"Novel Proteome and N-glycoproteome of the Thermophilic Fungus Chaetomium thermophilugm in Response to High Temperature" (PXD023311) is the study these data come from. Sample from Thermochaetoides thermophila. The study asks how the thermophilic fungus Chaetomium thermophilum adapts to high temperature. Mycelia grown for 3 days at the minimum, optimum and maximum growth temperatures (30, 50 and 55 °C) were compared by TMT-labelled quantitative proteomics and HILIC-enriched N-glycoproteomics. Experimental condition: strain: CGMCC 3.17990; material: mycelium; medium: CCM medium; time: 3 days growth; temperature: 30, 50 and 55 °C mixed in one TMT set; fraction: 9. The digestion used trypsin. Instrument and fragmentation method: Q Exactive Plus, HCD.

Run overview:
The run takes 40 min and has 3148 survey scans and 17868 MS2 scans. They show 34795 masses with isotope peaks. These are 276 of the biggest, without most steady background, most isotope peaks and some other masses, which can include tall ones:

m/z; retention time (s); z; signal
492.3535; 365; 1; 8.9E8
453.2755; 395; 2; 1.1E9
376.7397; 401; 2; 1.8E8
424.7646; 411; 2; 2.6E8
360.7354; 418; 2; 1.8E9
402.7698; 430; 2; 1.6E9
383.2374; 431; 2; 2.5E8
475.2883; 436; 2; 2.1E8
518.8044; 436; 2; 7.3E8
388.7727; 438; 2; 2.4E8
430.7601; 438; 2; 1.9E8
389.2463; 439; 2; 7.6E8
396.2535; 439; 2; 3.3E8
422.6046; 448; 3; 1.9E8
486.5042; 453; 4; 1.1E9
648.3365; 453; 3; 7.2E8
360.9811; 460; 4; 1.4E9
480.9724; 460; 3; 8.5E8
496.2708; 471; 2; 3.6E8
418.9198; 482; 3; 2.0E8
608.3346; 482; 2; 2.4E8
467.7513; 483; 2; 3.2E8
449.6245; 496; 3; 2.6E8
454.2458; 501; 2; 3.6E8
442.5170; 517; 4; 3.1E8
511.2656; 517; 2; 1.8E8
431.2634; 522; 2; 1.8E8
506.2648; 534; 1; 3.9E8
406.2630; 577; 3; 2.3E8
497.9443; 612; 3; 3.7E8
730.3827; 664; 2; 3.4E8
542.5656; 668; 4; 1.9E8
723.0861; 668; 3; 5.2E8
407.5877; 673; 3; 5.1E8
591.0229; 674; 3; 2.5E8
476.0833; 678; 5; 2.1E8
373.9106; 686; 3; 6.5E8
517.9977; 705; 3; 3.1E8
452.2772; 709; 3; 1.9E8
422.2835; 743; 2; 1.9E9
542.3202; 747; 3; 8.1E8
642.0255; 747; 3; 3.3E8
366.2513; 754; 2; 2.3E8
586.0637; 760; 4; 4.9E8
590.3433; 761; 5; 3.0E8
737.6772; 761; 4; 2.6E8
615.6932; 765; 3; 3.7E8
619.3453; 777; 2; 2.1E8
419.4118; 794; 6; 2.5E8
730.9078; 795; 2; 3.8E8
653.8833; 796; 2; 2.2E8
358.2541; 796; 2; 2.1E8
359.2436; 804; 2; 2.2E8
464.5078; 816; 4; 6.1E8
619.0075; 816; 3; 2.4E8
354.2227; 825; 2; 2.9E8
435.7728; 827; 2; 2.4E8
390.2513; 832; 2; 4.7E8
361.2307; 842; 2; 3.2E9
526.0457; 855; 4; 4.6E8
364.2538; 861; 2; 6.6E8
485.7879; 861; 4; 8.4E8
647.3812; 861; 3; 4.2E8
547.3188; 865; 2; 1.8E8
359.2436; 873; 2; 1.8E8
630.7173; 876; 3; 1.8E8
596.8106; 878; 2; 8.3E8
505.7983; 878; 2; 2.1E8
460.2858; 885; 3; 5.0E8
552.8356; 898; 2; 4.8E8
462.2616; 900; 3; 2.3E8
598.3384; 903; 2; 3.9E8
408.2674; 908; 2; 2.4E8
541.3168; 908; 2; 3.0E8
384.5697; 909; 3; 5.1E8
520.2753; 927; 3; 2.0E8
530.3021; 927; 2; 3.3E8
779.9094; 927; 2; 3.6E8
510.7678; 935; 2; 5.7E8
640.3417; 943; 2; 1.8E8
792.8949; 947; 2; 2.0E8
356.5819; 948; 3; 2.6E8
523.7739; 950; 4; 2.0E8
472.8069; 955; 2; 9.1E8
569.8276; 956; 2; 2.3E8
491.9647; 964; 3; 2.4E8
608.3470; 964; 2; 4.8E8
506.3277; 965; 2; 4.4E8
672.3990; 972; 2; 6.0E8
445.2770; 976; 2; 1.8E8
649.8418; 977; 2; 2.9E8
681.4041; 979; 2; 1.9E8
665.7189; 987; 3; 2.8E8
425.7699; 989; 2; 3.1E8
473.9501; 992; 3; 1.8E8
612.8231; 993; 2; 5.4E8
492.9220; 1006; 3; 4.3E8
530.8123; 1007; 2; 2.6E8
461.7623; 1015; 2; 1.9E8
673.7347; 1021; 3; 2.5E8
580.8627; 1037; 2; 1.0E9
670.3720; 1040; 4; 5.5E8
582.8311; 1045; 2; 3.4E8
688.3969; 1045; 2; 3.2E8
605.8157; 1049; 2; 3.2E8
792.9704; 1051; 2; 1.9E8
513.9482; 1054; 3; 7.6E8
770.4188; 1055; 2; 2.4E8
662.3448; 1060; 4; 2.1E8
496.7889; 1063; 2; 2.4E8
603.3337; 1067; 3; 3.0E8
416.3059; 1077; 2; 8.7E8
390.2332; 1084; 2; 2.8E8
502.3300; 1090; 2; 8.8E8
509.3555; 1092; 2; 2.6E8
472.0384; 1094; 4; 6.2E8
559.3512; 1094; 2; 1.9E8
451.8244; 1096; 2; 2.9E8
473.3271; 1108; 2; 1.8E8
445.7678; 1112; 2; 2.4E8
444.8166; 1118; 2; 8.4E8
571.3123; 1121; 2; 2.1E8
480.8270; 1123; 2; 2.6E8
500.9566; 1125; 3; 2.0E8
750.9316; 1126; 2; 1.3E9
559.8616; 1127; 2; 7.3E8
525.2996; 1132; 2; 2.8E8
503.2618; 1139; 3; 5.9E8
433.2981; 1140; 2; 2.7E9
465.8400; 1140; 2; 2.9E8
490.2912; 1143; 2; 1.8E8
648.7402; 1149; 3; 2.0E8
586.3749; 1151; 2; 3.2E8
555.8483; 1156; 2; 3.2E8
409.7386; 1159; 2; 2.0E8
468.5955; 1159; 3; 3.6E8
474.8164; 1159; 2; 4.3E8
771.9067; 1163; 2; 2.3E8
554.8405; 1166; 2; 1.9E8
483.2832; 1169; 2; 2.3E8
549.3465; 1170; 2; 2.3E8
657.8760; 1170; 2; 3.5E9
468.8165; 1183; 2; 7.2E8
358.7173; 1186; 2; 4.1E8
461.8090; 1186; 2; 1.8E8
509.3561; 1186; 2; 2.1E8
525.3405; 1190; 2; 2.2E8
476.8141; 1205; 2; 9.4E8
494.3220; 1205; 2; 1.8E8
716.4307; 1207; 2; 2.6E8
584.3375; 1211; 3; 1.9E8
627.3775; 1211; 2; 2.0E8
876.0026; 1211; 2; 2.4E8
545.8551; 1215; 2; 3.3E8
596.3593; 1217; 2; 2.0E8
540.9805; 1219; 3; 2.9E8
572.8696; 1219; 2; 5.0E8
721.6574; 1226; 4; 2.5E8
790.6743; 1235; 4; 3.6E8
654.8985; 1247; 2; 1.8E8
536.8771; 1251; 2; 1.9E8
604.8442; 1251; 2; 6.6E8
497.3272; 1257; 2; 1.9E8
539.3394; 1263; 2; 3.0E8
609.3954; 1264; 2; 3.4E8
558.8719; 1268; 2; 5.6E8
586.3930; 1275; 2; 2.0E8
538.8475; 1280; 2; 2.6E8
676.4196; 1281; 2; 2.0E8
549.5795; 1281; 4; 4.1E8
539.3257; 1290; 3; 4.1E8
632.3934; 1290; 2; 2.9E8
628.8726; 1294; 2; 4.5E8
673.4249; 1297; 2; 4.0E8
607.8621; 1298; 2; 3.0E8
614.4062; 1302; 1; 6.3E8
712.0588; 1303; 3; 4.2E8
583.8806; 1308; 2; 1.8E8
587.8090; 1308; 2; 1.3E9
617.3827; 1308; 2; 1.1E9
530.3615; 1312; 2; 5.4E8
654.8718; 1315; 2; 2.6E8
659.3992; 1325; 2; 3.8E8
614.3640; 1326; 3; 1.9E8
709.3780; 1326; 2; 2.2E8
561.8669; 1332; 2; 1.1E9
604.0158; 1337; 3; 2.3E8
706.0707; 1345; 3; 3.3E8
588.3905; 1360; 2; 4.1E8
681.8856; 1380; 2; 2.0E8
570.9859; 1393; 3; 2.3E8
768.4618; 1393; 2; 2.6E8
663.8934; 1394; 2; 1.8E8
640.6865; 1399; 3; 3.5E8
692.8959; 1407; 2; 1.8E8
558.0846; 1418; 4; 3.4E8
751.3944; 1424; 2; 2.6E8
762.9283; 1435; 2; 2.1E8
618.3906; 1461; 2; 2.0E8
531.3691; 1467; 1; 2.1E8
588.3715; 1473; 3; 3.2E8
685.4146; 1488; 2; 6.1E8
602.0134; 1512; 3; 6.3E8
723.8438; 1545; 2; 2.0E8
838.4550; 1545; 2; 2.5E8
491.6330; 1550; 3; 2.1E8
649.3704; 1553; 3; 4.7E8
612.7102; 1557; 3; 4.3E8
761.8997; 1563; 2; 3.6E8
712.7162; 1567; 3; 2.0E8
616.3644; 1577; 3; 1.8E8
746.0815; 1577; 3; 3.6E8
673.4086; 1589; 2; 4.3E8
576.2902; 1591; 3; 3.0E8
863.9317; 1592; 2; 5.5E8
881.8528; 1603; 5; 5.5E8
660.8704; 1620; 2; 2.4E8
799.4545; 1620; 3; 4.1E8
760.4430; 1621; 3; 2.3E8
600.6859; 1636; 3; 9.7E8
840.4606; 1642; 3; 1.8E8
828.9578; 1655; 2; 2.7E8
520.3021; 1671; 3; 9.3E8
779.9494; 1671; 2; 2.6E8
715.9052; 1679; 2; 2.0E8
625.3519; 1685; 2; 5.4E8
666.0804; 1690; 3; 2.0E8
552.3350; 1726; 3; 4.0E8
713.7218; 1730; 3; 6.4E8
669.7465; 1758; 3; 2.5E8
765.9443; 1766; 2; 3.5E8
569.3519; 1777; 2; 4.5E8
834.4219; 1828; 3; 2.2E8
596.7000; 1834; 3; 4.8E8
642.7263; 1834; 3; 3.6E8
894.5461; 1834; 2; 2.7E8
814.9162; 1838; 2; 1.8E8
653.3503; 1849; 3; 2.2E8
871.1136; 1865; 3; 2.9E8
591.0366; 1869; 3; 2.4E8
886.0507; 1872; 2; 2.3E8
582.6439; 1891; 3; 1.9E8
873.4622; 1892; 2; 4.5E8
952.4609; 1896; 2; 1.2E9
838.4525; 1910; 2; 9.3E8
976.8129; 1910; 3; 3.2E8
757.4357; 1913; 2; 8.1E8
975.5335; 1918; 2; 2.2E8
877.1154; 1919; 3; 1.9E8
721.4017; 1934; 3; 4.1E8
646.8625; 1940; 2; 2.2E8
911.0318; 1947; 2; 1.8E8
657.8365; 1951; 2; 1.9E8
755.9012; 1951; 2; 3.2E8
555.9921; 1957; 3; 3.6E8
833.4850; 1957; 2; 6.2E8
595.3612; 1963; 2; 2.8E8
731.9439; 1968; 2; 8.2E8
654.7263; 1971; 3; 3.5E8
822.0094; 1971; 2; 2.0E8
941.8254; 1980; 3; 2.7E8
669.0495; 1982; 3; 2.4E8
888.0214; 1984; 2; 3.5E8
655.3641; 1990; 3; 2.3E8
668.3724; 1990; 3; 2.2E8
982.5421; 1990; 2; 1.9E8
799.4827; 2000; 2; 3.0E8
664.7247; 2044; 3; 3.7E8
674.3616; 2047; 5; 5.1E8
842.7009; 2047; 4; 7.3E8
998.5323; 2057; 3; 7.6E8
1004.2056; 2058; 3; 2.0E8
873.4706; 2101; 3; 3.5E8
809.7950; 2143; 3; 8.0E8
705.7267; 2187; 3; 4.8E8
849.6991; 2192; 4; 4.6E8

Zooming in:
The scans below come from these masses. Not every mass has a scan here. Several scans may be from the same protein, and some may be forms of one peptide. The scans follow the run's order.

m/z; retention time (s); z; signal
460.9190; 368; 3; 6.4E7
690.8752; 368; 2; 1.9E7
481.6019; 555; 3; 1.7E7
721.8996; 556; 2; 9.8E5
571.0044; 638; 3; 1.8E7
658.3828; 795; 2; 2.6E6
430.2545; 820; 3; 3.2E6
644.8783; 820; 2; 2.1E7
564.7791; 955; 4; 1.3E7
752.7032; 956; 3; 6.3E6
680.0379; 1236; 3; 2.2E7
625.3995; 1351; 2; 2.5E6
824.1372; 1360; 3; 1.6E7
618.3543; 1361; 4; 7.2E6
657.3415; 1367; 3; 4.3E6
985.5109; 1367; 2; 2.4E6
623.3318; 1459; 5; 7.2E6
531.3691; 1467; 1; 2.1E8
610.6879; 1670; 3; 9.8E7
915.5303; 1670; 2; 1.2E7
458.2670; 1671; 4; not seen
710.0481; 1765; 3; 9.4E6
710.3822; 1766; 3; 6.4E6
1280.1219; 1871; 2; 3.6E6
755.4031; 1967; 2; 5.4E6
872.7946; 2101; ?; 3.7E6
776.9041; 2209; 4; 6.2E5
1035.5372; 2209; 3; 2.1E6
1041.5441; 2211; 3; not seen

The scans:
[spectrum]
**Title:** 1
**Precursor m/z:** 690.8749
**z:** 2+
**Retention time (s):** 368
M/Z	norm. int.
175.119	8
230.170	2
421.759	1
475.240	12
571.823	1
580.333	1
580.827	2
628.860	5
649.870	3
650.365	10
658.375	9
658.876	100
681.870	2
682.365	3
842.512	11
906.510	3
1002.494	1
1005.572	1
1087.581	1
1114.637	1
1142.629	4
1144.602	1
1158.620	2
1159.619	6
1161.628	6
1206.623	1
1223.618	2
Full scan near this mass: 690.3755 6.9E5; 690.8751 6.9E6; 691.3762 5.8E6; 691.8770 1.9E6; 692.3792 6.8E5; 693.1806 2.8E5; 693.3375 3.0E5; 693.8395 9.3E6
Matched peaks:
175.119  y1 +R
475.240  y3 +YH
906.510  b4
1206.623  b6 +YH
842.512  b4-CH4SO
1005.572  b5-CH4SO
1142.629  b6-CH4SO
658.876  p-CH4SO 2+
681.870  p-H2O 2+
682.365  p-NH3 2+
230.170  whole tag
Sequence: [TMT6plex]-M[Oxidation]K[TMT6plex]GDYHR
Certainty: probable

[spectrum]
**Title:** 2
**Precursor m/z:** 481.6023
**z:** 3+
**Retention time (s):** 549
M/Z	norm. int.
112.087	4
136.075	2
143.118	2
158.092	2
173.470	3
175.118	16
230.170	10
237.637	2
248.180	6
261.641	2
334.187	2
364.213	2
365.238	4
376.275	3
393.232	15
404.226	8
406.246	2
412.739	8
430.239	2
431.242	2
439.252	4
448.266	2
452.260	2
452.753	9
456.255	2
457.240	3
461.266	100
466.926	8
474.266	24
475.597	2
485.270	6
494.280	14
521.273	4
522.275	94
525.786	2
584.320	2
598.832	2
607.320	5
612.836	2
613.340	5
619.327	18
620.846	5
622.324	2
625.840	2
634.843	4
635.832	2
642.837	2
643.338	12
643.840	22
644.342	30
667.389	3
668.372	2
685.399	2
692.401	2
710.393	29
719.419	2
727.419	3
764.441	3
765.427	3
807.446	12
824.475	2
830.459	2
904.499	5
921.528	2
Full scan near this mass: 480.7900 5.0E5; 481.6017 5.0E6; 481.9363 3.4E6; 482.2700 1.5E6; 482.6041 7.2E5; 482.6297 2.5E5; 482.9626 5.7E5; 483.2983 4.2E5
Matched peaks:
175.118  y1 +R
474.266  y4 +PTT
237.637  y4 2+
727.419  y6 +PR
364.213  y6 2+
824.475  y7 +P
412.739  y7 2+
921.528  y8 +P
461.266  y8 2+
525.786  y9 2+ +E
393.232  b1 +[TMT6plex]-Y
522.275  b2 +E
619.327  b3 +P
485.270  b6 2+ +PPR
584.320  b8 2+ +PT
634.843  b9 2+ +T
158.092  y1-NH3
456.255  y4-H2O
457.240  y4-NH3
613.340  y5-NH3
710.393  y6-NH3
807.446  y7-NH3
404.226  y7-NH3 2+
904.499  y8-NH3
452.260  y8-H2O 2+
452.753  y8-NH3 2+
625.840  b9-H2O 2+
365.238  a1
494.280  a2
475.597  p-H2O 3+
448.266  int. PPPR
112.087  immonium R-NH3
136.075  immonium Y
230.170  whole tag
Sequence: [TMT6plex]-YEPPPRPTTR
Certainty: secure

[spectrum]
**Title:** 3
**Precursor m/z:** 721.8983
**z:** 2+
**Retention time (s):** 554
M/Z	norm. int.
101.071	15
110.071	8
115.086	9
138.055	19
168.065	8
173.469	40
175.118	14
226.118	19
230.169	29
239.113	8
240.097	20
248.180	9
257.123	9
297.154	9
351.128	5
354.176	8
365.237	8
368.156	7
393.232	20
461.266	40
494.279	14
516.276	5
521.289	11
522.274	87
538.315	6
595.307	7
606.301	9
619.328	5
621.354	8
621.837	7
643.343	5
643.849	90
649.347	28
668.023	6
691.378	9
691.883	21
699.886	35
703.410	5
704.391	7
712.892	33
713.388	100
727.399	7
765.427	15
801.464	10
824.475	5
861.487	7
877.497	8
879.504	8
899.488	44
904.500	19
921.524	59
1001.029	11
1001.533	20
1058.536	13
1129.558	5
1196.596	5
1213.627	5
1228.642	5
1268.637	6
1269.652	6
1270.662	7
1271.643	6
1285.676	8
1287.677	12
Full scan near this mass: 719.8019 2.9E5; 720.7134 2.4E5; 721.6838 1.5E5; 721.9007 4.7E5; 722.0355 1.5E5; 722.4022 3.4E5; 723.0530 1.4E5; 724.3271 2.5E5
The same neutral mass as scan 2, in a different charge state and at about the same time. The peaks in common include that scan's b1, b2, b3, y1, y7, y8 and y8 2+.
Matched peaks:
175.118  y1 +R
824.475  y7
921.524  y8 +P
461.266  y8 2+
393.232  b1 +[TMT6plex]-Y
522.274  b2 +E
619.328  b3 +P
904.500  y8-NH3
365.237  a1
494.279  a2
712.892  p-H2O 2+
713.388  p-NH3 2+
230.169  whole tag
Sequence: [TMT6plex]-YEPPPRPTTR
Certainty: probable

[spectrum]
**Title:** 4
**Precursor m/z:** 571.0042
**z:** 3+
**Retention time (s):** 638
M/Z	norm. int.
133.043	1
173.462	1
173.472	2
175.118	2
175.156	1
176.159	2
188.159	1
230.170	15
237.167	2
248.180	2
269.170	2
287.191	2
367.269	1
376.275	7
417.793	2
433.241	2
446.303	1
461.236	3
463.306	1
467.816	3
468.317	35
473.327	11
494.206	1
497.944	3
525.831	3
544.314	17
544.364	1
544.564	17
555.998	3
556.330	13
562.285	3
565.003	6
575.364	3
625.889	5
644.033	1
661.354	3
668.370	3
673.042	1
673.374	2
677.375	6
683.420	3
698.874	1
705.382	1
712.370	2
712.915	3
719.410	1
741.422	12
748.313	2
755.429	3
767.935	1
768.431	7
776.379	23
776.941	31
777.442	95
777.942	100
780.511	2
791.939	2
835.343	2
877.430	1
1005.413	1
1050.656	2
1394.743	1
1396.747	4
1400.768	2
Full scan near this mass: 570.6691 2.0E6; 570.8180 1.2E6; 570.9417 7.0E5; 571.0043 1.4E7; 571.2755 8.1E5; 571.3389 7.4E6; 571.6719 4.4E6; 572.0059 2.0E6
Matched peaks: -
Sequence: no peptide assigned

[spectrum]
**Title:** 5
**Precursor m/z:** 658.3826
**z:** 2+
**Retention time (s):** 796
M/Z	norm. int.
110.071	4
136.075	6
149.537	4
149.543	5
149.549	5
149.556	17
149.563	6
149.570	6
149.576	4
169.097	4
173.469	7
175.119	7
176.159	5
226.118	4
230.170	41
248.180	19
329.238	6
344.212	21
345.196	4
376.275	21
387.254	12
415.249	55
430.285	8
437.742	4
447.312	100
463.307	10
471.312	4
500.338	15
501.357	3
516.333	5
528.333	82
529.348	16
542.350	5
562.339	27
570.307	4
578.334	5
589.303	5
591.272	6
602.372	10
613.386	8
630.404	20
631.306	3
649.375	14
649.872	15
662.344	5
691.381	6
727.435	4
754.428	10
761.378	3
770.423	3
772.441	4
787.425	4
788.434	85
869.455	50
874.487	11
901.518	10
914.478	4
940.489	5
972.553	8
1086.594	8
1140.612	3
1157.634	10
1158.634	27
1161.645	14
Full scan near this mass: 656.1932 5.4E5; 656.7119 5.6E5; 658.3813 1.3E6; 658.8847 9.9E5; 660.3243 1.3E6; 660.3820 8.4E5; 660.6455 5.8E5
Matched peaks:
376.275  y1 +K[TMT6plex]
447.312  y2 +A
562.339  y3 +N[Deamidated]
691.381  y4 +E
788.434  y5 +P
901.518  y6 +L
972.553  y7 +A
344.212  b1 +[TMT6plex]-N
415.249  b2 +A
528.333  b3 +L
754.428  b5 +PE
869.455  b6 +N[Deamidated]
940.489  b7 +A
430.285  y2-NH3
770.423  y5-H2O
387.254  a2
500.338  a3
649.375  p-H2O 2+
649.872  p-NH3 2+
230.170  whole tag
Sequence: [TMT6plex]-NALPEN[Deamidated]AK[TMT6plex]
Certainty: secure

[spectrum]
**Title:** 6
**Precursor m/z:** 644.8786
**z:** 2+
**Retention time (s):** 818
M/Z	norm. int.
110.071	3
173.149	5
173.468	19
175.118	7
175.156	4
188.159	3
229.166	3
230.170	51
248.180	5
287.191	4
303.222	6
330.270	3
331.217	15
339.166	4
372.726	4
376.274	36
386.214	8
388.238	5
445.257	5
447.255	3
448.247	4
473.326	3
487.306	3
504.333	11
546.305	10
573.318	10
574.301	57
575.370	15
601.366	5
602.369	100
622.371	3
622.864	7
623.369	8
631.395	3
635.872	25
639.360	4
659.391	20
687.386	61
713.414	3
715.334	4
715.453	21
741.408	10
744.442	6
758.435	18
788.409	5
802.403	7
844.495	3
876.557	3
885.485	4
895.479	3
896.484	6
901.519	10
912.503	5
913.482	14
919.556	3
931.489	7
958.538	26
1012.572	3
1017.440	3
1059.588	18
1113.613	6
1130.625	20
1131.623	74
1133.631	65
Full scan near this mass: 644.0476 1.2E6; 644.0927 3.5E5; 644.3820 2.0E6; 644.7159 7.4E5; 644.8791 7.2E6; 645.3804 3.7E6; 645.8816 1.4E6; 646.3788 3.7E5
Matched peaks:
376.274  y1 +K[TMT6plex]
602.369  y3 +PE
715.453  y4 +I
844.495  y5 +E
901.519  y6 +G
958.538  y7 +G
331.217  b1 +[TMT6plex]-T
388.238  b2 +G
445.257  b3 +G
574.301  b4 +E
687.386  b5 +I
913.482  b7 +PE
487.306  y2-H2O
303.222  a1
546.305  a4
659.391  a5
885.485  a7
635.872  p-H2O 2+
230.170  whole tag
Sequence: [TMT6plex]-TGGEIPEK[TMT6plex]
Certainty: secure

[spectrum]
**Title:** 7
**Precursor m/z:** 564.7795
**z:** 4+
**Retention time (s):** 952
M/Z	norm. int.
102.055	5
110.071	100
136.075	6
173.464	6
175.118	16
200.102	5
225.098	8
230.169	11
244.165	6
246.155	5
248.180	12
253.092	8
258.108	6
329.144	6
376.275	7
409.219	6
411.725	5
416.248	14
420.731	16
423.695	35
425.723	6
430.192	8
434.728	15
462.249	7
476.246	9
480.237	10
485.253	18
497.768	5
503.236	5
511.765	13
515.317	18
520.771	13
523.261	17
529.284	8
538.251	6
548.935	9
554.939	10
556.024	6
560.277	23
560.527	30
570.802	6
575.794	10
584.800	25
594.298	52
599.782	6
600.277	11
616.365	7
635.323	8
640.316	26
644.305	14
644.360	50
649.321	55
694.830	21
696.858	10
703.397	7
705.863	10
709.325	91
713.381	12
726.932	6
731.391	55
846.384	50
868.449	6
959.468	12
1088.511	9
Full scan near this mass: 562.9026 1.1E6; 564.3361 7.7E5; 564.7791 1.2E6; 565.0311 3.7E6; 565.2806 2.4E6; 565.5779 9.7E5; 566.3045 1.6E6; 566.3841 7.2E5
Matched peaks:
175.118  y1 +R
246.155  y2 +A
409.219  y3 +Y
523.261  y4 +N
594.298  y5 +A
709.325  y6 +D
846.384  y7 +H
423.695  y7 2+
959.468  y8 +I
480.237  y8 2+
1088.511  y9 +E
644.305  y11 2+ +AQ
694.830  y12 2+ +T
538.251  y14 3+ +SH
416.248  b1 +[TMT6plex]-W
515.317  b2 +V
644.360  b3 +E
731.391  b4 +S
868.449  b5 +H
434.728  b5 2+
485.253  b6 2+ +T
520.771  b7 2+ +A
584.800  b8 2+ +Q
649.321  b9 2+ +E
705.863  b10 2+ +I
554.939  b12 3+ +HD
599.782  y10-H2O 2+
600.277  y10-NH3 2+
713.381  b4-H2O
425.723  b5-H2O 2+
476.246  b6-H2O 2+
511.765  b7-H2O 2+
575.794  b8-H2O 2+
640.316  b9-H2O 2+
696.858  b10-H2O 2+
616.365  a3
703.397  a4
560.277  p-H2O 4+
560.527  p-NH3 4+
200.102  int. AQ
225.098  int. SH
253.092  int. HD
258.108  int. QE
329.144  int. AQE
430.192  int. TAQE
102.055  immonium E
110.071  immonium H
136.075  immonium Y
230.169  whole tag
Sequence: [TMT6plex]-WVESHTAQEIHDANYAR
Certainty: secure

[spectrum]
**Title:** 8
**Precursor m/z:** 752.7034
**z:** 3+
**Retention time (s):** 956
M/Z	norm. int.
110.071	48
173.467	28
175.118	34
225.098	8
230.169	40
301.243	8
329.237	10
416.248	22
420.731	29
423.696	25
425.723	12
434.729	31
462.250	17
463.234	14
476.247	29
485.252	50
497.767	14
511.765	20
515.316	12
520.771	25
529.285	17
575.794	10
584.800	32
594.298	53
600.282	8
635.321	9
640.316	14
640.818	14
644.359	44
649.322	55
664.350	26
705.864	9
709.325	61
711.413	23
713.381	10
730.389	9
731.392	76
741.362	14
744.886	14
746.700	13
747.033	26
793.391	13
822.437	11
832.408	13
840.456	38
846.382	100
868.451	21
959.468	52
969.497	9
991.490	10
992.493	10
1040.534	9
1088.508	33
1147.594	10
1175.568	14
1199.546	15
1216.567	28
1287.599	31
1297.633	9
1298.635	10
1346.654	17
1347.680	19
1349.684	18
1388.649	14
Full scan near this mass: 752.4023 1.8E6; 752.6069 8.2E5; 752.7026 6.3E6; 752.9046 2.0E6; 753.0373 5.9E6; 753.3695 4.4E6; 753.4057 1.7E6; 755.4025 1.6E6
The same neutral mass as scan 7, in a different charge state and at about the same time. Recurring here: scan 7's b10 2+, y1, y5, y6, y7, y7 2+, y8 and y9.
Matched peaks:
175.118  y1 +R
594.298  y5
709.325  y6 +D
846.382  y7 +H
423.696  y7 2+
959.468  y8 +I
1088.508  y9 +E
1216.567  y10 +Q
1287.599  y11 +A
1388.649  y12 +T
416.248  b1 +[TMT6plex]-W
515.316  b2 +V
644.359  b3 +E
731.392  b4 +S
868.451  b5 +H
434.729  b5 2+
969.497  b6 +T
485.252  b6 2+
1040.534  b7 +A
520.771  b7 2+
584.800  b8 2+ +Q
1297.633  b9 +E
649.322  b9 2+
705.864  b10 2+ +I
1199.546  y10-NH3
713.381  b4-H2O
425.723  b5-H2O 2+
476.247  b6-H2O 2+
511.765  b7-H2O 2+
575.794  b8-H2O 2+
640.316  b9-H2O 2+
746.700  p-H2O 3+
747.033  p-NH3 3+
225.098  int. SH
110.071  immonium H
230.169  whole tag
640.818  b9-H2O 2+ isotope
1298.635  b9 isotope
Sequence: [TMT6plex]-WVESHTAQEIHDANYAR
Certainty: secure
Probable co-eluting peptide: [TMT6plex]-VGYDEPTPIQR (2+), giving b4 664.350, y6 711.413, b5 793.391, y7 840.456, b7 991.490, y10 1175.568

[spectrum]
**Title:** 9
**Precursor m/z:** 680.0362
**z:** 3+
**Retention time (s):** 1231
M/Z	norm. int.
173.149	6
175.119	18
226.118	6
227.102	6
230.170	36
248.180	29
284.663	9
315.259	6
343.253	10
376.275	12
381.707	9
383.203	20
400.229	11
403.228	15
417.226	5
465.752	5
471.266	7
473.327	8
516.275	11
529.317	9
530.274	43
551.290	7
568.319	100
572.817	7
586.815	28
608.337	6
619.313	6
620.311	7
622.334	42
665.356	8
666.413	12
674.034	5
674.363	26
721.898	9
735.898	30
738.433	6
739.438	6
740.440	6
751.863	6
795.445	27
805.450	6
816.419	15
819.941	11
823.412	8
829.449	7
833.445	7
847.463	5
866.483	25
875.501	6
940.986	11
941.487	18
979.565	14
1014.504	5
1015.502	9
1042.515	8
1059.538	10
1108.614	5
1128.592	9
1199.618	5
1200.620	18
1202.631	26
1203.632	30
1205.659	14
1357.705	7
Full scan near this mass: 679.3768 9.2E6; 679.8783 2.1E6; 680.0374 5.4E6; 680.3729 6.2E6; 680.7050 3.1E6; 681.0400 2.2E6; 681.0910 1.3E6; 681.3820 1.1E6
Matched peaks:
175.119  y1 +R
400.229  y3 +PQ
471.266  y4 +A
568.319  y5 +P
284.663  y5 2+
795.445  y7 +NL
866.483  y8 +A
979.565  y9 +L
1108.614  y10 +E
1205.659  y11 +P
847.463  y15 2+
381.707  b4 2+
833.445  b5 +A
417.226  b5 2+
465.752  b6 2+ +P
1059.538  b7 +E
530.274  b7 2+
586.815  b8 2+ +L
622.334  b9 2+ +A
1357.705  b10 +N
735.898  b11 2+ +L
819.941  b13 2+ +PA
383.203  y3-NH3
551.290  y5-NH3
816.419  b5-NH3
1042.515  b7-NH3
805.450  a5
674.034  p-H2O 3+
674.363  p-NH3 3+
226.118  int. PQ
227.102  int. PE
230.170  whole tag
Sequence: [TMT6plex]-DRFNAPELANLPAPQR
Certainty: secure

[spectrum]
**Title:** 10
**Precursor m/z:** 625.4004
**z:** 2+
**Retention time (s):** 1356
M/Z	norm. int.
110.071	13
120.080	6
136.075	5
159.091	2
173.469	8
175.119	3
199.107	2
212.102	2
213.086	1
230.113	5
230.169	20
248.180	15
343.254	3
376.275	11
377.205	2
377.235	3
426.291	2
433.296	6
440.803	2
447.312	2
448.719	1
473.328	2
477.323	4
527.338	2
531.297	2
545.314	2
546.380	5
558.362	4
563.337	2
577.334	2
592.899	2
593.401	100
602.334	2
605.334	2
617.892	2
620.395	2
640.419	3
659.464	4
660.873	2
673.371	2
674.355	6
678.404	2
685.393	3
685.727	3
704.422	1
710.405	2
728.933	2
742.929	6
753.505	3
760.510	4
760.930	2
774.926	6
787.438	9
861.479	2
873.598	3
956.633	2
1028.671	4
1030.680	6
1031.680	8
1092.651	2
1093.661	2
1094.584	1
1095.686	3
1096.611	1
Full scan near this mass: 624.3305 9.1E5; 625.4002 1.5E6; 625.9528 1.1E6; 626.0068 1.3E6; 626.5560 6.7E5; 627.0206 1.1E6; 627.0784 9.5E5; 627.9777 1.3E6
Matched peaks:
376.275  y1 +K[TMT6plex]
433.296  y2 +G
546.380  y3 +I
659.464  y4 +I
760.510  y5 +T
873.598  y6 +L
377.205  b1 +[TMT6plex]-M[Oxidation]
704.422  b4 +LTI
426.291  b2-CH4SO
527.338  b3-CH4SO
640.419  b4-CH4SO
753.505  b5-CH4SO
563.337  a3
593.401  p-CH4SO 2+
230.169  whole tag
Sequence: [TMT6plex]-M[Oxidation]LTIIGK[TMT6plex]
Certainty: probable

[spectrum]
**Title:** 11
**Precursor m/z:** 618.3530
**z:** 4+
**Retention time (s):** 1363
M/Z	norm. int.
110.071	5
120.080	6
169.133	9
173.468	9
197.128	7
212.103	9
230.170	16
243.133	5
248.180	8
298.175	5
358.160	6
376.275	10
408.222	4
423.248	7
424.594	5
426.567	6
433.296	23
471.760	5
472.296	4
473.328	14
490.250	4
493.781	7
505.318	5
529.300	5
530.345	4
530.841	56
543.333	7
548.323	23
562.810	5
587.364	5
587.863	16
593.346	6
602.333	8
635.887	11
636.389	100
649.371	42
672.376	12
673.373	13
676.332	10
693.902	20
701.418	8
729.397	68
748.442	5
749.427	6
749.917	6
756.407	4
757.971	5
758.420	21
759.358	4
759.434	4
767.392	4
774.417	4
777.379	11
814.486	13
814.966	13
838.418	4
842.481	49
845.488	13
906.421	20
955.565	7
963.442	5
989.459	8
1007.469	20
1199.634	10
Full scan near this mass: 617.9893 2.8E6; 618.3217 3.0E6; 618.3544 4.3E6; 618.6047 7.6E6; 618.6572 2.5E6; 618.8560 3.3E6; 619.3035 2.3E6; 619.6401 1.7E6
Matched peaks:
505.318  y2 +K[TMT6plex]E
530.841  y5 2+ +PTK[TMT6plex]
587.863  y6 2+ +N
636.389  y7 2+ +P
424.594  y7 3+
693.902  y8 2+ +D
758.420  y9 2+ +E
814.966  y10 2+ +L
472.296  b2 +[TMT6plex]-LE
543.333  b3 +A
672.376  b4 +E
729.397  b5 +G
842.481  b6 +I
955.565  b7 +L
1199.634  b9 +ED
749.917  y9-NH3 2+
814.486  a6
212.103  int. PN
243.133  int. LE
358.160  int. LED
230.170  whole tag
Sequence: [TMT6plex]-LEAEGILEDPNPTK[TMT6plex]K[TMT6plex]E
Certainty: secure

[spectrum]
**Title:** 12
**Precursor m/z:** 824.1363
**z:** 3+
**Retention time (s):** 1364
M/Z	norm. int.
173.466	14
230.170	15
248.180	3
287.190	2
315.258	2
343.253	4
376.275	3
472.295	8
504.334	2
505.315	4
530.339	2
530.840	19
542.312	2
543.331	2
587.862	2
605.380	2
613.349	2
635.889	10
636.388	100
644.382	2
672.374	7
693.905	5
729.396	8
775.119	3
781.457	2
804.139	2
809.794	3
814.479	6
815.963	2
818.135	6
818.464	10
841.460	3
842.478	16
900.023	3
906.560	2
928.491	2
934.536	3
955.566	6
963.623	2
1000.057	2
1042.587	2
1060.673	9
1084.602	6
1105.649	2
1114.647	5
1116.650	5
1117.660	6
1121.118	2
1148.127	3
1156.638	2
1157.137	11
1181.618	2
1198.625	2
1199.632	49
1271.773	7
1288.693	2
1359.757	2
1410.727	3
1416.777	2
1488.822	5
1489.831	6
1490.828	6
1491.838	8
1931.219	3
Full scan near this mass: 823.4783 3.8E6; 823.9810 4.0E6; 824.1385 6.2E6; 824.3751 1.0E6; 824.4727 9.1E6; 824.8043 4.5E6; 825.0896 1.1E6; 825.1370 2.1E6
The same neutral mass as scan 11, at another charge and at about the same time. Shared peaks include scan 11's b6, b7, b9, y2, y5 2+, y6 2+, y7 2+ and y8 2+.
Matched peaks:
505.315  y2 +K[TMT6plex]E
963.623  y4 +TK[TMT6plex]
1060.673  y5 +P
530.840  y5 2+
587.862  y6 2+ +N
1271.773  y7 +P
636.388  y7 2+
693.905  y8 2+ +D
900.023  y12 2+
1000.057  y14 2+ +AE
343.253  b1 +[TMT6plex]-L
472.295  b2 +E
543.331  b3 +A
672.374  b4 +E
729.396  b5 +G
842.478  b6 +I
955.566  b7 +L
1084.602  b8 +E
1199.632  b9 +D
1410.727  b11 +PN
1181.618  b9-H2O
315.258  a1
644.382  a4
814.479  a6
818.135  p-H2O 3+
818.464  p-NH3 3+
230.170  whole tag
Sequence: [TMT6plex]-LEAEGILEDPNPTK[TMT6plex]K[TMT6plex]E
Certainty: secure
Probable co-eluting peptide: [TMT6plex]-GPASAVESLTQK[TMT6plex] (2+), giving y1 376.275, y2 504.334, b4 542.312, y3 605.380, b5 613.349, b7 841.460, b8 928.491, y6 934.536, y11 1359.757

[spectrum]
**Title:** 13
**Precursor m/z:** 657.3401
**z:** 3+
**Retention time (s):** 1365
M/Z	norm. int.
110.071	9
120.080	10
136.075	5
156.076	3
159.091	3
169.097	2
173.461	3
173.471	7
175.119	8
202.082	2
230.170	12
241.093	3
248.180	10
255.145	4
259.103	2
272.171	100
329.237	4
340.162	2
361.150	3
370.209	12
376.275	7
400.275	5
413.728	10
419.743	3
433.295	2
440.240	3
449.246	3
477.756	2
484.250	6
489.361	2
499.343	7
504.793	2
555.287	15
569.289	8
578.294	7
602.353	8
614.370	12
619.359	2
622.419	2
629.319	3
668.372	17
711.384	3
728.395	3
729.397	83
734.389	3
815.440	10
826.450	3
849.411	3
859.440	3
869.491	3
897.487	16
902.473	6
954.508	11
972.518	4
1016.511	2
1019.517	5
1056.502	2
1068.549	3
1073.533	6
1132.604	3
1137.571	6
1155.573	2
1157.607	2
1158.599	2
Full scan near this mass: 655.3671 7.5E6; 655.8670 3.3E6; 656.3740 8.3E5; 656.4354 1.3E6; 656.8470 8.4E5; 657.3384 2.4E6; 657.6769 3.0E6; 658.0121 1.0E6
Matched peaks:
175.119  y1 +R
272.171  y2 +P
484.250  y4 +PD
555.287  y5 +A
668.372  y6 +I
815.440  y7 +F
902.473  y8 +S
1016.511  y9 +N
1073.533  y10 +G
329.237  b1 +[TMT6plex]-V
400.275  b2 +A
499.343  b3 +V
614.370  b4 +D
729.397  b5 +D
826.450  b6 +P
897.487  b7 +A
954.508  b8 +G
1068.549  b9 +N
1155.573  b10 +S
255.145  y2-NH3
1056.502  y10-NH3
711.384  b5-H2O
1137.571  b10-H2O
869.491  a7
169.097  int. PA
202.082  int. NS
241.093  int. GNS-H2O
259.103  int. GNS
340.162  int. PAGN
120.080  immonium F
230.170  whole tag
Sequence: [TMT6plex]-VAVDDPAGNSFIAPDPR
Certainty: secure

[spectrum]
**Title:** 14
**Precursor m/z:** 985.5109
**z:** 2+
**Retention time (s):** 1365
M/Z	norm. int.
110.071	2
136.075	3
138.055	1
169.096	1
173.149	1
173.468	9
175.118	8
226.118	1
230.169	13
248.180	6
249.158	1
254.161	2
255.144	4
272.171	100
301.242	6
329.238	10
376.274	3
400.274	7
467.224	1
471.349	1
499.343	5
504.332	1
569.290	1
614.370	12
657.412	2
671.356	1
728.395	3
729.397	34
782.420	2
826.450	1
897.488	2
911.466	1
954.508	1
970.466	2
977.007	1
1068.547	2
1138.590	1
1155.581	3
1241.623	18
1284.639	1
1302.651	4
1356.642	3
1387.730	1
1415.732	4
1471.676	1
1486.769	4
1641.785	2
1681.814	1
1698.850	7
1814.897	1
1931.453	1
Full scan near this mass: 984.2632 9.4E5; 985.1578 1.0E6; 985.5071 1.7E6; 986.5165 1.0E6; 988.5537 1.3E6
The same neutral mass as scan 13, at another charge and at about the same time. The peaks in common include that scan's b5, b6, b7, b8, b9, b10, y1 and y2.
Matched peaks:
175.118  y1 +R
272.171  y2 +P
1241.623  y12
1356.642  y13 +D
1471.676  y14 +D
1641.785  y16 +AV
329.238  b1 +[TMT6plex]-V
400.274  b2 +A
499.343  b3 +V
614.370  b4 +D
729.397  b5 +D
826.450  b6 +P
897.488  b7 +A
954.508  b8 +G
1068.547  b9 +N
1155.581  b10 +S
1302.651  b11 +F
1415.732  b12 +I
1486.769  b13 +A
1698.850  b15 +PD
254.161  y2-H2O
255.144  y2-NH3
467.224  y4-NH3
1284.639  b11-H2O
1681.814  b15-NH3
301.242  a1
471.349  a3
1387.730  a12
169.096  int. PA
226.118  int. PAG
230.169  whole tag
Sequence: [TMT6plex]-VAVDDPAGNSFIAPDPR
Certainty: secure

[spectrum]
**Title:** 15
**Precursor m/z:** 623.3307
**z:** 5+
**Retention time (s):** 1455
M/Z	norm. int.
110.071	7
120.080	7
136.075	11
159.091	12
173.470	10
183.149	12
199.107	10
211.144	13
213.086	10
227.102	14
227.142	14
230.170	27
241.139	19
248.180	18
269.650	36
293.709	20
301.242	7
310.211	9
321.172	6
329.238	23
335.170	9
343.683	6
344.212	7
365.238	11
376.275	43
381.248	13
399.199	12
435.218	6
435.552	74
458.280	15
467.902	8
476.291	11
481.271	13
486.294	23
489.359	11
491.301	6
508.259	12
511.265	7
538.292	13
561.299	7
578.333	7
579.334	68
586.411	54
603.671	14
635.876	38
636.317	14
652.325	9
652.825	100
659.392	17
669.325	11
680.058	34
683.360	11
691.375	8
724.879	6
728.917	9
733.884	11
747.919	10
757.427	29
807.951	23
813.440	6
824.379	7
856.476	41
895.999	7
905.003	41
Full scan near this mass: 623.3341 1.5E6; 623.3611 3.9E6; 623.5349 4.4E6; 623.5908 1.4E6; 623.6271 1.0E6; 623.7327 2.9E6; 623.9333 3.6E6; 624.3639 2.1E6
Matched peaks:
376.275  y1 +K[TMT6plex]
659.392  y4 +PGE
486.294  y7 2+ +GVR
579.334  y8 2+ +W
635.876  y9 2+ +L
728.917  y10 2+ +W
757.427  y11 2+ +G
807.951  y12 2+ +T
856.476  y13 2+ +P
905.003  y14 2+ +P
603.671  y14 3+
895.999  y14-H2O 2+
110.071  immonium H
136.075  immonium Y
159.091  immonium W
230.170  whole tag
Sequence: [TMT6plex]-RAGGHGMQYDPPTGWLWGVRPGEK[TMT6plex] with an M+2 precursor
Certainty: probable

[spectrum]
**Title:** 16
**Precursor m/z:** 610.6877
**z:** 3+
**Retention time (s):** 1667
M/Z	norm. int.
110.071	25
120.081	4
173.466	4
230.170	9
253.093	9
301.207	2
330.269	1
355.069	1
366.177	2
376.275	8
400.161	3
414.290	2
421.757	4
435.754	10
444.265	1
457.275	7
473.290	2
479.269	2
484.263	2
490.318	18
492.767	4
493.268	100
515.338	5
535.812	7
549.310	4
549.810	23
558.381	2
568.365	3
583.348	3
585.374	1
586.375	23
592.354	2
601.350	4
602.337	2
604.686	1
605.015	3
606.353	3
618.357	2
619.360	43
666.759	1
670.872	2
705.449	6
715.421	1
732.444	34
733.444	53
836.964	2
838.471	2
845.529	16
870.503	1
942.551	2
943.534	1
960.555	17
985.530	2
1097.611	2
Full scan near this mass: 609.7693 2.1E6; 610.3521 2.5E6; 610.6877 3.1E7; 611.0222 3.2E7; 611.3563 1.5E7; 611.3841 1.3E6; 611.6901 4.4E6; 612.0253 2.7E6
Matched peaks:
376.275  y1 +K[TMT6plex]
490.318  y2 +N
619.360  y3 +E
732.444  y4 +I
845.529  y5 +L
960.555  y6 +D
1097.611  y7 +H
549.310  y7 2+
301.207  b1 +[TMT6plex]-A
414.290  b2 +I
515.338  b3 +T
586.375  b4 +A
733.444  b5 +F
870.503  b6 +H
435.754  b6 2+
985.530  b7 +D
493.268  b7 2+
549.810  b8 2+ +L
606.353  b9 2+ +I
670.872  b10 2+ +E
473.290  y2-NH3
601.350  y3-H2O
602.337  y3-NH3
942.551  y6-H2O
943.534  y6-NH3
568.365  b4-H2O
484.263  b7-H2O 2+
558.381  a4
705.449  a5
604.686  p-H2O 3+
605.015  p-NH3 3+
253.093  int. HD
366.177  int. HDL
400.161  int. FHD
110.071  immonium H
120.081  immonium F
230.170  whole tag
Sequence: [TMT6plex]-AITAFHDLIENK[TMT6plex]
Certainty: secure

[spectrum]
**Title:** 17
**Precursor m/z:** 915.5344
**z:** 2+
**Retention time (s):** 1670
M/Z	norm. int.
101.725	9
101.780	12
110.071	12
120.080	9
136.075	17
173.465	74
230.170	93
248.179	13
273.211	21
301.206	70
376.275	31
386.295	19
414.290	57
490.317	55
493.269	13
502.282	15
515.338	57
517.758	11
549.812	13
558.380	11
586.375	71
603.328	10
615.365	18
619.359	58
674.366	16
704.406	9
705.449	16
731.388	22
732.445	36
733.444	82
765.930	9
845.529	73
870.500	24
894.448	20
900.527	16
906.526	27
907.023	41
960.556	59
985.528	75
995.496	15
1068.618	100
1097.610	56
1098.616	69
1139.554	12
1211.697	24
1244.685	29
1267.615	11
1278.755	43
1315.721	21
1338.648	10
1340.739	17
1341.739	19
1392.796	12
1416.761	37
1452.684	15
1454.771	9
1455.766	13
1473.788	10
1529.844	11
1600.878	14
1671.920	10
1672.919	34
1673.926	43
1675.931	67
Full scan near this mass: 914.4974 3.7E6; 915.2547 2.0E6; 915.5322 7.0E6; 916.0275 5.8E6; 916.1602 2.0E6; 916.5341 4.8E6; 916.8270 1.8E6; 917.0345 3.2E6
Same neutral mass as scan 16, at another charge and at about the same time. Recurring here: that scan's b8 2+, y1, y2, y3, y4, y5, y6 and y7.
Matched peaks:
376.275  y1 +K[TMT6plex]
490.317  y2 +N
619.359  y3 +E
732.445  y4 +I
845.529  y5 +L
960.556  y6 +D
1097.610  y7 +H
1244.685  y8 +F
1315.721  y9 +A
1416.761  y10 +T
1529.844  y11 +I
301.206  b1 +[TMT6plex]-A
414.290  b2 +I
515.338  b3 +T
586.375  b4 +A
733.444  b5 +F
870.500  b6 +H
985.528  b7 +D
493.269  b7 2+
1098.616  b8 +L
549.812  b8 2+
1211.697  b9 +I
1340.739  b10 +E
1454.771  b11 +N
273.211  a1
386.295  a2
558.380  a4
705.449  a5
906.526  p-H2O 2+
907.023  p-NH3 2+
110.071  immonium H
120.080  immonium F
230.170  whole tag
1341.739  b10 isotope
1455.766  b11 isotope
Sequence: [TMT6plex]-AITAFHDLIENK[TMT6plex]
Certainty: probable

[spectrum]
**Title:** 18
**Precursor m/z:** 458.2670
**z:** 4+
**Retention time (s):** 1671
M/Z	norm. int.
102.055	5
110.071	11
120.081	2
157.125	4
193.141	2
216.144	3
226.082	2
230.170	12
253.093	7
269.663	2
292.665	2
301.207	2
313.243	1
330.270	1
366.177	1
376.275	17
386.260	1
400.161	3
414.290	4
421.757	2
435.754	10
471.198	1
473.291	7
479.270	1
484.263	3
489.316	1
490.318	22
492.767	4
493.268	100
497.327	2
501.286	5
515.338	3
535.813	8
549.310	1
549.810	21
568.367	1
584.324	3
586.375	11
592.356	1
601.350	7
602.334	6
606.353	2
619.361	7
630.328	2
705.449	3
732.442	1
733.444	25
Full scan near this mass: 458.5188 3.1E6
Same neutral mass as scan 16, at another charge and at about the same time. The peaks in common include scan 16's b7 2+, b8 2+, b9 2+, y1, y2, y3, y4 and y7 2+.
Matched peaks:
376.275  y1 +K[TMT6plex]
490.318  y2 +N
619.361  y3 +E
732.442  y4 +I
549.310  y7 2+ +HDL
301.207  b1 +[TMT6plex]-A
414.290  b2 +I
515.338  b3 +T
586.375  b4 +A
733.444  b5 +F
435.754  b6 2+ +H
493.268  b7 2+ +D
549.810  b8 2+ +L
606.353  b9 2+ +I
473.291  y2-NH3
601.350  y3-H2O
602.334  y3-NH3
497.327  b3-H2O
568.367  b4-H2O
484.263  b7-H2O 2+
705.449  a5
253.093  int. HD
366.177  int. HDL
400.161  int. FHD
471.198  int. AFHD
102.055  immonium E
110.071  immonium H
120.081  immonium F
230.170  whole tag
Sequence: [TMT6plex]-AITAFHDLIENK[TMT6plex]
Certainty: secure

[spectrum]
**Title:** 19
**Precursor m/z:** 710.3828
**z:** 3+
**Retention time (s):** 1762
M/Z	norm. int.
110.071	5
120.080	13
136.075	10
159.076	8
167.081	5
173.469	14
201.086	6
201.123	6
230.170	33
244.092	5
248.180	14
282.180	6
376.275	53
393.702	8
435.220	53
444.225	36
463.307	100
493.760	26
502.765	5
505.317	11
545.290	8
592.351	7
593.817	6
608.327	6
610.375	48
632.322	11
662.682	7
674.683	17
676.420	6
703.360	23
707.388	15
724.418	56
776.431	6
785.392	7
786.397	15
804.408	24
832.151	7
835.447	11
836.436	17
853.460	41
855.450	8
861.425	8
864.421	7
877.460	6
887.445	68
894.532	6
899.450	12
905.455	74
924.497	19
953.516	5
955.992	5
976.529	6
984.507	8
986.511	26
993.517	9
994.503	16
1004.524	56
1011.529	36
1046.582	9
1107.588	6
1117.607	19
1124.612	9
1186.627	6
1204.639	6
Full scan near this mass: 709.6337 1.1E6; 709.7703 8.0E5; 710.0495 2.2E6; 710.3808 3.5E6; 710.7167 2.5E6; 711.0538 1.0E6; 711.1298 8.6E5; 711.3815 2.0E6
Matched peaks:
376.275  y1 +K[TMT6plex]
463.307  y2 +S
610.375  y3 +F
724.418  y4 +N
853.460  y5 +E
924.497  y6 +A
1011.529  y7 +S
1124.612  y8 +L
545.290  b2 +[TMT6plex]-WE
632.322  b3 +S
703.360  b4 +A
804.408  b5 +T
905.455  b6 +T
1004.524  b7 +V
1117.607  b8 +L
1204.639  b9 +S
707.388  y4-NH3
835.447  y5-H2O
836.436  y5-NH3
993.517  y7-H2O
994.503  y7-NH3
1107.588  y8-NH3
786.397  b5-H2O
887.445  b6-H2O
986.511  b7-H2O
1186.627  b9-H2O
877.460  a6
976.529  a7
159.076  int. SA
201.086  int. AE
201.123  int. TV
244.092  int. EN
120.080  immonium F
230.170  whole tag
Sequence: [TMT6plex]-WESATTVLSAENFSK[TMT6plex] with an M+1 precursor
Certainty: secure

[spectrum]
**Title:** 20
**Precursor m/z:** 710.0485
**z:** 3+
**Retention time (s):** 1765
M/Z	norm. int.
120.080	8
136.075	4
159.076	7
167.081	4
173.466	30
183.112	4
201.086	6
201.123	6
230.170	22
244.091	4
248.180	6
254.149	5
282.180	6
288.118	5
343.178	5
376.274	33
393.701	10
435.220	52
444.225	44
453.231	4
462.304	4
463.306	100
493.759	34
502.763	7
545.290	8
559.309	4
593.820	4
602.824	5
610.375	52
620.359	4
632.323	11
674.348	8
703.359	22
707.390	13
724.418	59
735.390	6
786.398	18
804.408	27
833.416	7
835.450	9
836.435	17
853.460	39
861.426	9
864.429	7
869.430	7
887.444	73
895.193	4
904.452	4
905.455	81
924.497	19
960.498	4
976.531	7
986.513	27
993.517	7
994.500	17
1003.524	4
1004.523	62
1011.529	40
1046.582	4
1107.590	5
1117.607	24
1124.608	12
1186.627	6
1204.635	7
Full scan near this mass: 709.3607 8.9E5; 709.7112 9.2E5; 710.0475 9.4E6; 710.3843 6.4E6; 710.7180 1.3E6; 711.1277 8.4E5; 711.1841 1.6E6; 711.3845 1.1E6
Matched peaks:
376.274  y1 +K[TMT6plex]
463.306  y2 +S
610.375  y3 +F
724.418  y4 +N
853.460  y5 +E
924.497  y6 +A
1011.529  y7 +S
1124.608  y8 +L
545.290  b2 +[TMT6plex]-WE
632.323  b3 +S
703.359  b4 +A
804.408  b5 +T
905.455  b6 +T
1004.523  b7 +V
1117.607  b8 +L
1204.635  b9 +S
707.390  y4-NH3
835.450  y5-H2O
836.435  y5-NH3
993.517  y7-H2O
994.500  y7-NH3
1107.590  y8-NH3
786.398  b5-H2O
887.444  b6-H2O
986.513  b7-H2O
1186.627  b9-H2O
976.531  a7
159.076  int. SA
183.112  int. TV-H2O
201.086  int. AE
201.123  int. TV
244.091  int. EN
288.118  int. ESA
120.080  immonium F
230.170  whole tag
Sequence: [TMT6plex]-WESATTVLSAENFSK[TMT6plex]
Certainty: secure

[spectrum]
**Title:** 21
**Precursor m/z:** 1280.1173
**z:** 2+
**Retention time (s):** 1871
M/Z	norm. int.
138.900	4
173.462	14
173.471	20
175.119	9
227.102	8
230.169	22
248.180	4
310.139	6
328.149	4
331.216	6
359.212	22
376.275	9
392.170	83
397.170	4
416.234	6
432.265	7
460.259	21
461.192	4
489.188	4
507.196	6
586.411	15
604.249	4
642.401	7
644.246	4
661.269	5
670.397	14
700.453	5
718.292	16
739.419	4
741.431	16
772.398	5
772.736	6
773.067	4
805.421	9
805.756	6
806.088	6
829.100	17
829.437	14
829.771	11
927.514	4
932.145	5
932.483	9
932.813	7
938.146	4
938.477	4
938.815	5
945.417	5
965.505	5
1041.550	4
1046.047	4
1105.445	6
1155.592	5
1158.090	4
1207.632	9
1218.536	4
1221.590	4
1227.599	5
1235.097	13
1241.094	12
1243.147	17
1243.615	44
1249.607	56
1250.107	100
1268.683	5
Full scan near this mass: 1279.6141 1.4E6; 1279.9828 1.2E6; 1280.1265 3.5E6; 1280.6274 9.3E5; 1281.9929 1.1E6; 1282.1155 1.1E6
Matched peaks: -
Sequence: no reliable match

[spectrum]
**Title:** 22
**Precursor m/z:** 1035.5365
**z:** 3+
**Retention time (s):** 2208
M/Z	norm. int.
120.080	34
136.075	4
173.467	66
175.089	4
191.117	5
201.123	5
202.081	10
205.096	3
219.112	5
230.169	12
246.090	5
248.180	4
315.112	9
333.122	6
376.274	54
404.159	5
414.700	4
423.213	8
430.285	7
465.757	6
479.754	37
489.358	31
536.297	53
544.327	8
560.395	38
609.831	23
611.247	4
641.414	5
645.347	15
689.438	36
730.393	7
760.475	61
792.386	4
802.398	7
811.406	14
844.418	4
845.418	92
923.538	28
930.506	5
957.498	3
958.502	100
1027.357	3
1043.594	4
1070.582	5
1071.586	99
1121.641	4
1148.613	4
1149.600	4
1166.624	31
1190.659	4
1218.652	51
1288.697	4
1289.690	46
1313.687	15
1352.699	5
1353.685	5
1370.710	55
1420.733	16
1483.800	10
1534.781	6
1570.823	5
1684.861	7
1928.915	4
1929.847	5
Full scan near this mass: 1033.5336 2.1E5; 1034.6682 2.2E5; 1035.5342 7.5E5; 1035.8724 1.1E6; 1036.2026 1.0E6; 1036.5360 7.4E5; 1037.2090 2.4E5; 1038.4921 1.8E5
Matched peaks:
376.274  y1 +K[TMT6plex]
489.358  y2 +L
560.395  y3 +A
689.438  y4 +E
760.475  y5 +A
923.538  y6 +Y
1166.624  y8 +EN
1313.687  y9 +F
1370.710  y10 +G
1483.800  y11 +L
1570.823  y12 +S
1684.861  y13 +N
430.285  b2 +[TMT6plex]-TV
544.327  b3 +N
730.393  b5 +GE
845.418  b6 +D
958.502  b7 +I
1071.586  b8 +L
1218.652  b9 +F
1289.690  b10 +A
1420.733  b11 +M
1534.781  b12 +N
1148.613  y8-H2O
1149.600  y8-NH3
1352.699  y10-H2O
1353.685  y10-NH3
930.506  a7
1043.594  a8
1190.659  a9
191.117  int. FA-CO
201.123  int. SL
202.081  int. NS
205.096  int. GF
219.112  int. FA
246.090  int. MN
315.112  int. MNS-H2O
333.122  int. MNS
404.159  int. AMNS
120.080  immonium F
136.075  immonium Y
230.169  whole tag
Sequence: [TMT6plex]-TVNGEDILFAMNSLGFENYAEALK[TMT6plex]
Certainty: secure

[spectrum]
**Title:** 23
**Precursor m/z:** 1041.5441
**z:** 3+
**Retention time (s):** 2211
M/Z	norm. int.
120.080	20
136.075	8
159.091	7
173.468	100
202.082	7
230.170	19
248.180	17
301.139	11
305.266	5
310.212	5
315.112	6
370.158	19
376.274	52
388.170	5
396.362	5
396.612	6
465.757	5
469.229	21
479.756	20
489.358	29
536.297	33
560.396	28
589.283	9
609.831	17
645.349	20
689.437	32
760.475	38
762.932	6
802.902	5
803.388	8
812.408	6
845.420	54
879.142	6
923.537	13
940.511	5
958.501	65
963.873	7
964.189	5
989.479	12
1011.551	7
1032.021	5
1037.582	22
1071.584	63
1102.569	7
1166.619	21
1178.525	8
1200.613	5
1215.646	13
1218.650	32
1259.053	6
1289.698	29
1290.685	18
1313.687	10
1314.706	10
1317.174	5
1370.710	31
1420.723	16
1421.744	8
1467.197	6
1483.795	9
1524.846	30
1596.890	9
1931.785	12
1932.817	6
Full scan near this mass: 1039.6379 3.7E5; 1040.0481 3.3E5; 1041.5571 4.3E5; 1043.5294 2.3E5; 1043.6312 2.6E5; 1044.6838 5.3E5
Matched peaks:
376.274  y1 +K[TMT6plex]
489.358  y2 +L
560.396  y3 +A
689.437  y4 +E
760.475  y5 +A
923.537  y6 +Y
1037.582  y7 +N
1166.619  y8 +E
1313.687  y9 +F
1370.710  y10 +G
1483.795  y11 +L
845.420  b6
958.501  b7 +I
1071.584  b8 +L
1218.650  b9 +F
1289.698  b10 +A
202.082  int. NS
120.080  immonium F
136.075  immonium Y
230.170  whole tag
Sequence: [TMT6plex]-TVNGEDILFAM[Oxidation]NSLGFENYAEALK[TMT6plex] with an M+2 precursor
Certainty: probable

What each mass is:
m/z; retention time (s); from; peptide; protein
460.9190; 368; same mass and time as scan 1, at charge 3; [TMT6plex]-M[Oxidation]K[TMT6plex]GDYHR; 14-3-3 domain-containing protein (G0SBN0)
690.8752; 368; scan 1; [TMT6plex]-M[Oxidation]K[TMT6plex]GDYHR; 14-3-3 domain-containing protein (G0SBN0)
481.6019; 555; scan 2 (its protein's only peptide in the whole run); [TMT6plex]-YEPPPRPTTR; 26S proteasome regulatory subunit 4 homolog (G0SH60) (rests on one peptide)
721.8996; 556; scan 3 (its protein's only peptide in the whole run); [TMT6plex]-YEPPPRPTTR; 26S proteasome regulatory subunit 4 homolog (G0SH60) (rests on one peptide)
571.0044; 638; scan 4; unknown; -
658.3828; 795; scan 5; [TMT6plex]-NALPEN[Deamidated]AK[TMT6plex]; Putative transcriptional activator hap3 protein (G0SBK8)
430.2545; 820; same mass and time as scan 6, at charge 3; [TMT6plex]-TGGEIPEK[TMT6plex]; Zinc finger domain-containing protein (G0RY32)
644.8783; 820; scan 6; [TMT6plex]-TGGEIPEK[TMT6plex]; Zinc finger domain-containing protein (G0RY32)
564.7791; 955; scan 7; [TMT6plex]-WVESHTAQEIHDANYAR; HMG box domain-containing protein (G0S0C7)
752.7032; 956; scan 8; [TMT6plex]-WVESHTAQEIHDANYAR; HMG box domain-containing protein (G0S0C7)
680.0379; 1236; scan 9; [TMT6plex]-DRFNAPELANLPAPQR; HMG box domain-containing protein (G0S0C7)
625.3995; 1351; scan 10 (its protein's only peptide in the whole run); [TMT6plex]-M[Oxidation]LTIIGK[TMT6plex]; Tr-type G domain-containing protein (G0S877) (rests on one peptide)
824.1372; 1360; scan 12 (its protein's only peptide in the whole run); [TMT6plex]-LEAEGILEDPNPTK[TMT6plex]K[TMT6plex]E; DNA replication ATP-dependent helicase/nuclease DNA2 (G0SAN0) (rests on one peptide)
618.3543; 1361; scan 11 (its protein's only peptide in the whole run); [TMT6plex]-LEAEGILEDPNPTK[TMT6plex]K[TMT6plex]E; DNA replication ATP-dependent helicase/nuclease DNA2 (G0SAN0) (rests on one peptide)
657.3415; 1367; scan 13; [TMT6plex]-VAVDDPAGNSFIAPDPR; Zinc finger domain-containing protein (G0RY32)
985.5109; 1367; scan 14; [TMT6plex]-VAVDDPAGNSFIAPDPR; Zinc finger domain-containing protein (G0RY32)
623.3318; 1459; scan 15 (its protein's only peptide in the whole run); [TMT6plex]-RAGGHGMQYDPPTGWLWGVRPGEK[TMT6plex] with an M+2 precursor; DNA replication ATP-dependent helicase/nuclease DNA2 (G0SAN0) (rests on one peptide)
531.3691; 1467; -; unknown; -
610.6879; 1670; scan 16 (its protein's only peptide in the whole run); [TMT6plex]-AITAFHDLIENK[TMT6plex]; 26S proteasome regulatory subunit-like protein (G0RY12) (rests on one peptide)
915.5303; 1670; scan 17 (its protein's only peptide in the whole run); [TMT6plex]-AITAFHDLIENK[TMT6plex]; 26S proteasome regulatory subunit-like protein (G0RY12) (rests on one peptide)
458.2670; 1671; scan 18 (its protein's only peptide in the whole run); [TMT6plex]-AITAFHDLIENK[TMT6plex]; 26S proteasome regulatory subunit-like protein (G0RY12) (rests on one peptide)
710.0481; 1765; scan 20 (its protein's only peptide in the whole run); [TMT6plex]-WESATTVLSAENFSK[TMT6plex]; ER membrane protein complex subunit 10 (G0S1G5) (rests on one peptide)
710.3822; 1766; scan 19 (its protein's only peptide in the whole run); [TMT6plex]-WESATTVLSAENFSK[TMT6plex] with an M+1 precursor; ER membrane protein complex subunit 10 (G0S1G5) (rests on one peptide)
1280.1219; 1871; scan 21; unknown; -
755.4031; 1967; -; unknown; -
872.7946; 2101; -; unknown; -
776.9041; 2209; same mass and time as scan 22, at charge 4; [TMT6plex]-TVNGEDILFAMNSLGFENYAEALK[TMT6plex]; Putative transcriptional activator hap3 protein (G0SBK8)
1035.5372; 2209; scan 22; [TMT6plex]-TVNGEDILFAMNSLGFENYAEALK[TMT6plex]; Putative transcriptional activator hap3 protein (G0SBK8)
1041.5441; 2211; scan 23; [TMT6plex]-TVNGEDILFAM[Oxidation]NSLGFENYAEALK[TMT6plex] with an M+2 precursor; Putative transcriptional activator hap3 protein (G0SBK8)

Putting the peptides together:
- Scans 5, 22 and 23: 2 peptides of Putative transcriptional activator hap3 protein (CTHT_0053940, G0SBK8, Chaetomium thermophilum). These scans cover residues 63-70 and 105-128 of its 203 residues.
- Scans 6, 13 and 14: 2 peptides of Zinc finger domain-containing protein (CTHT_0005220, G0RY32, Chaetomium thermophilum). These scans cover residues 177-193 and 283-290 of its 468 residues.
- Scans 7, 8 and 9: 2 peptides of HMG box domain-containing protein (CTHT_0009550, G0S0C7, Chaetomium thermophilum). These scans cover residues 201-217 and 250-265 of its 305 residues.
- Scans 11, 12 and 15: 2 peptides of DNA replication ATP-dependent helicase/nuclease DNA2 (CTHT_0042860, G0SAN0, Chaetomium thermophilum). These scans cover residues 1765-1788 and 1833-1848 of its 1848 residues.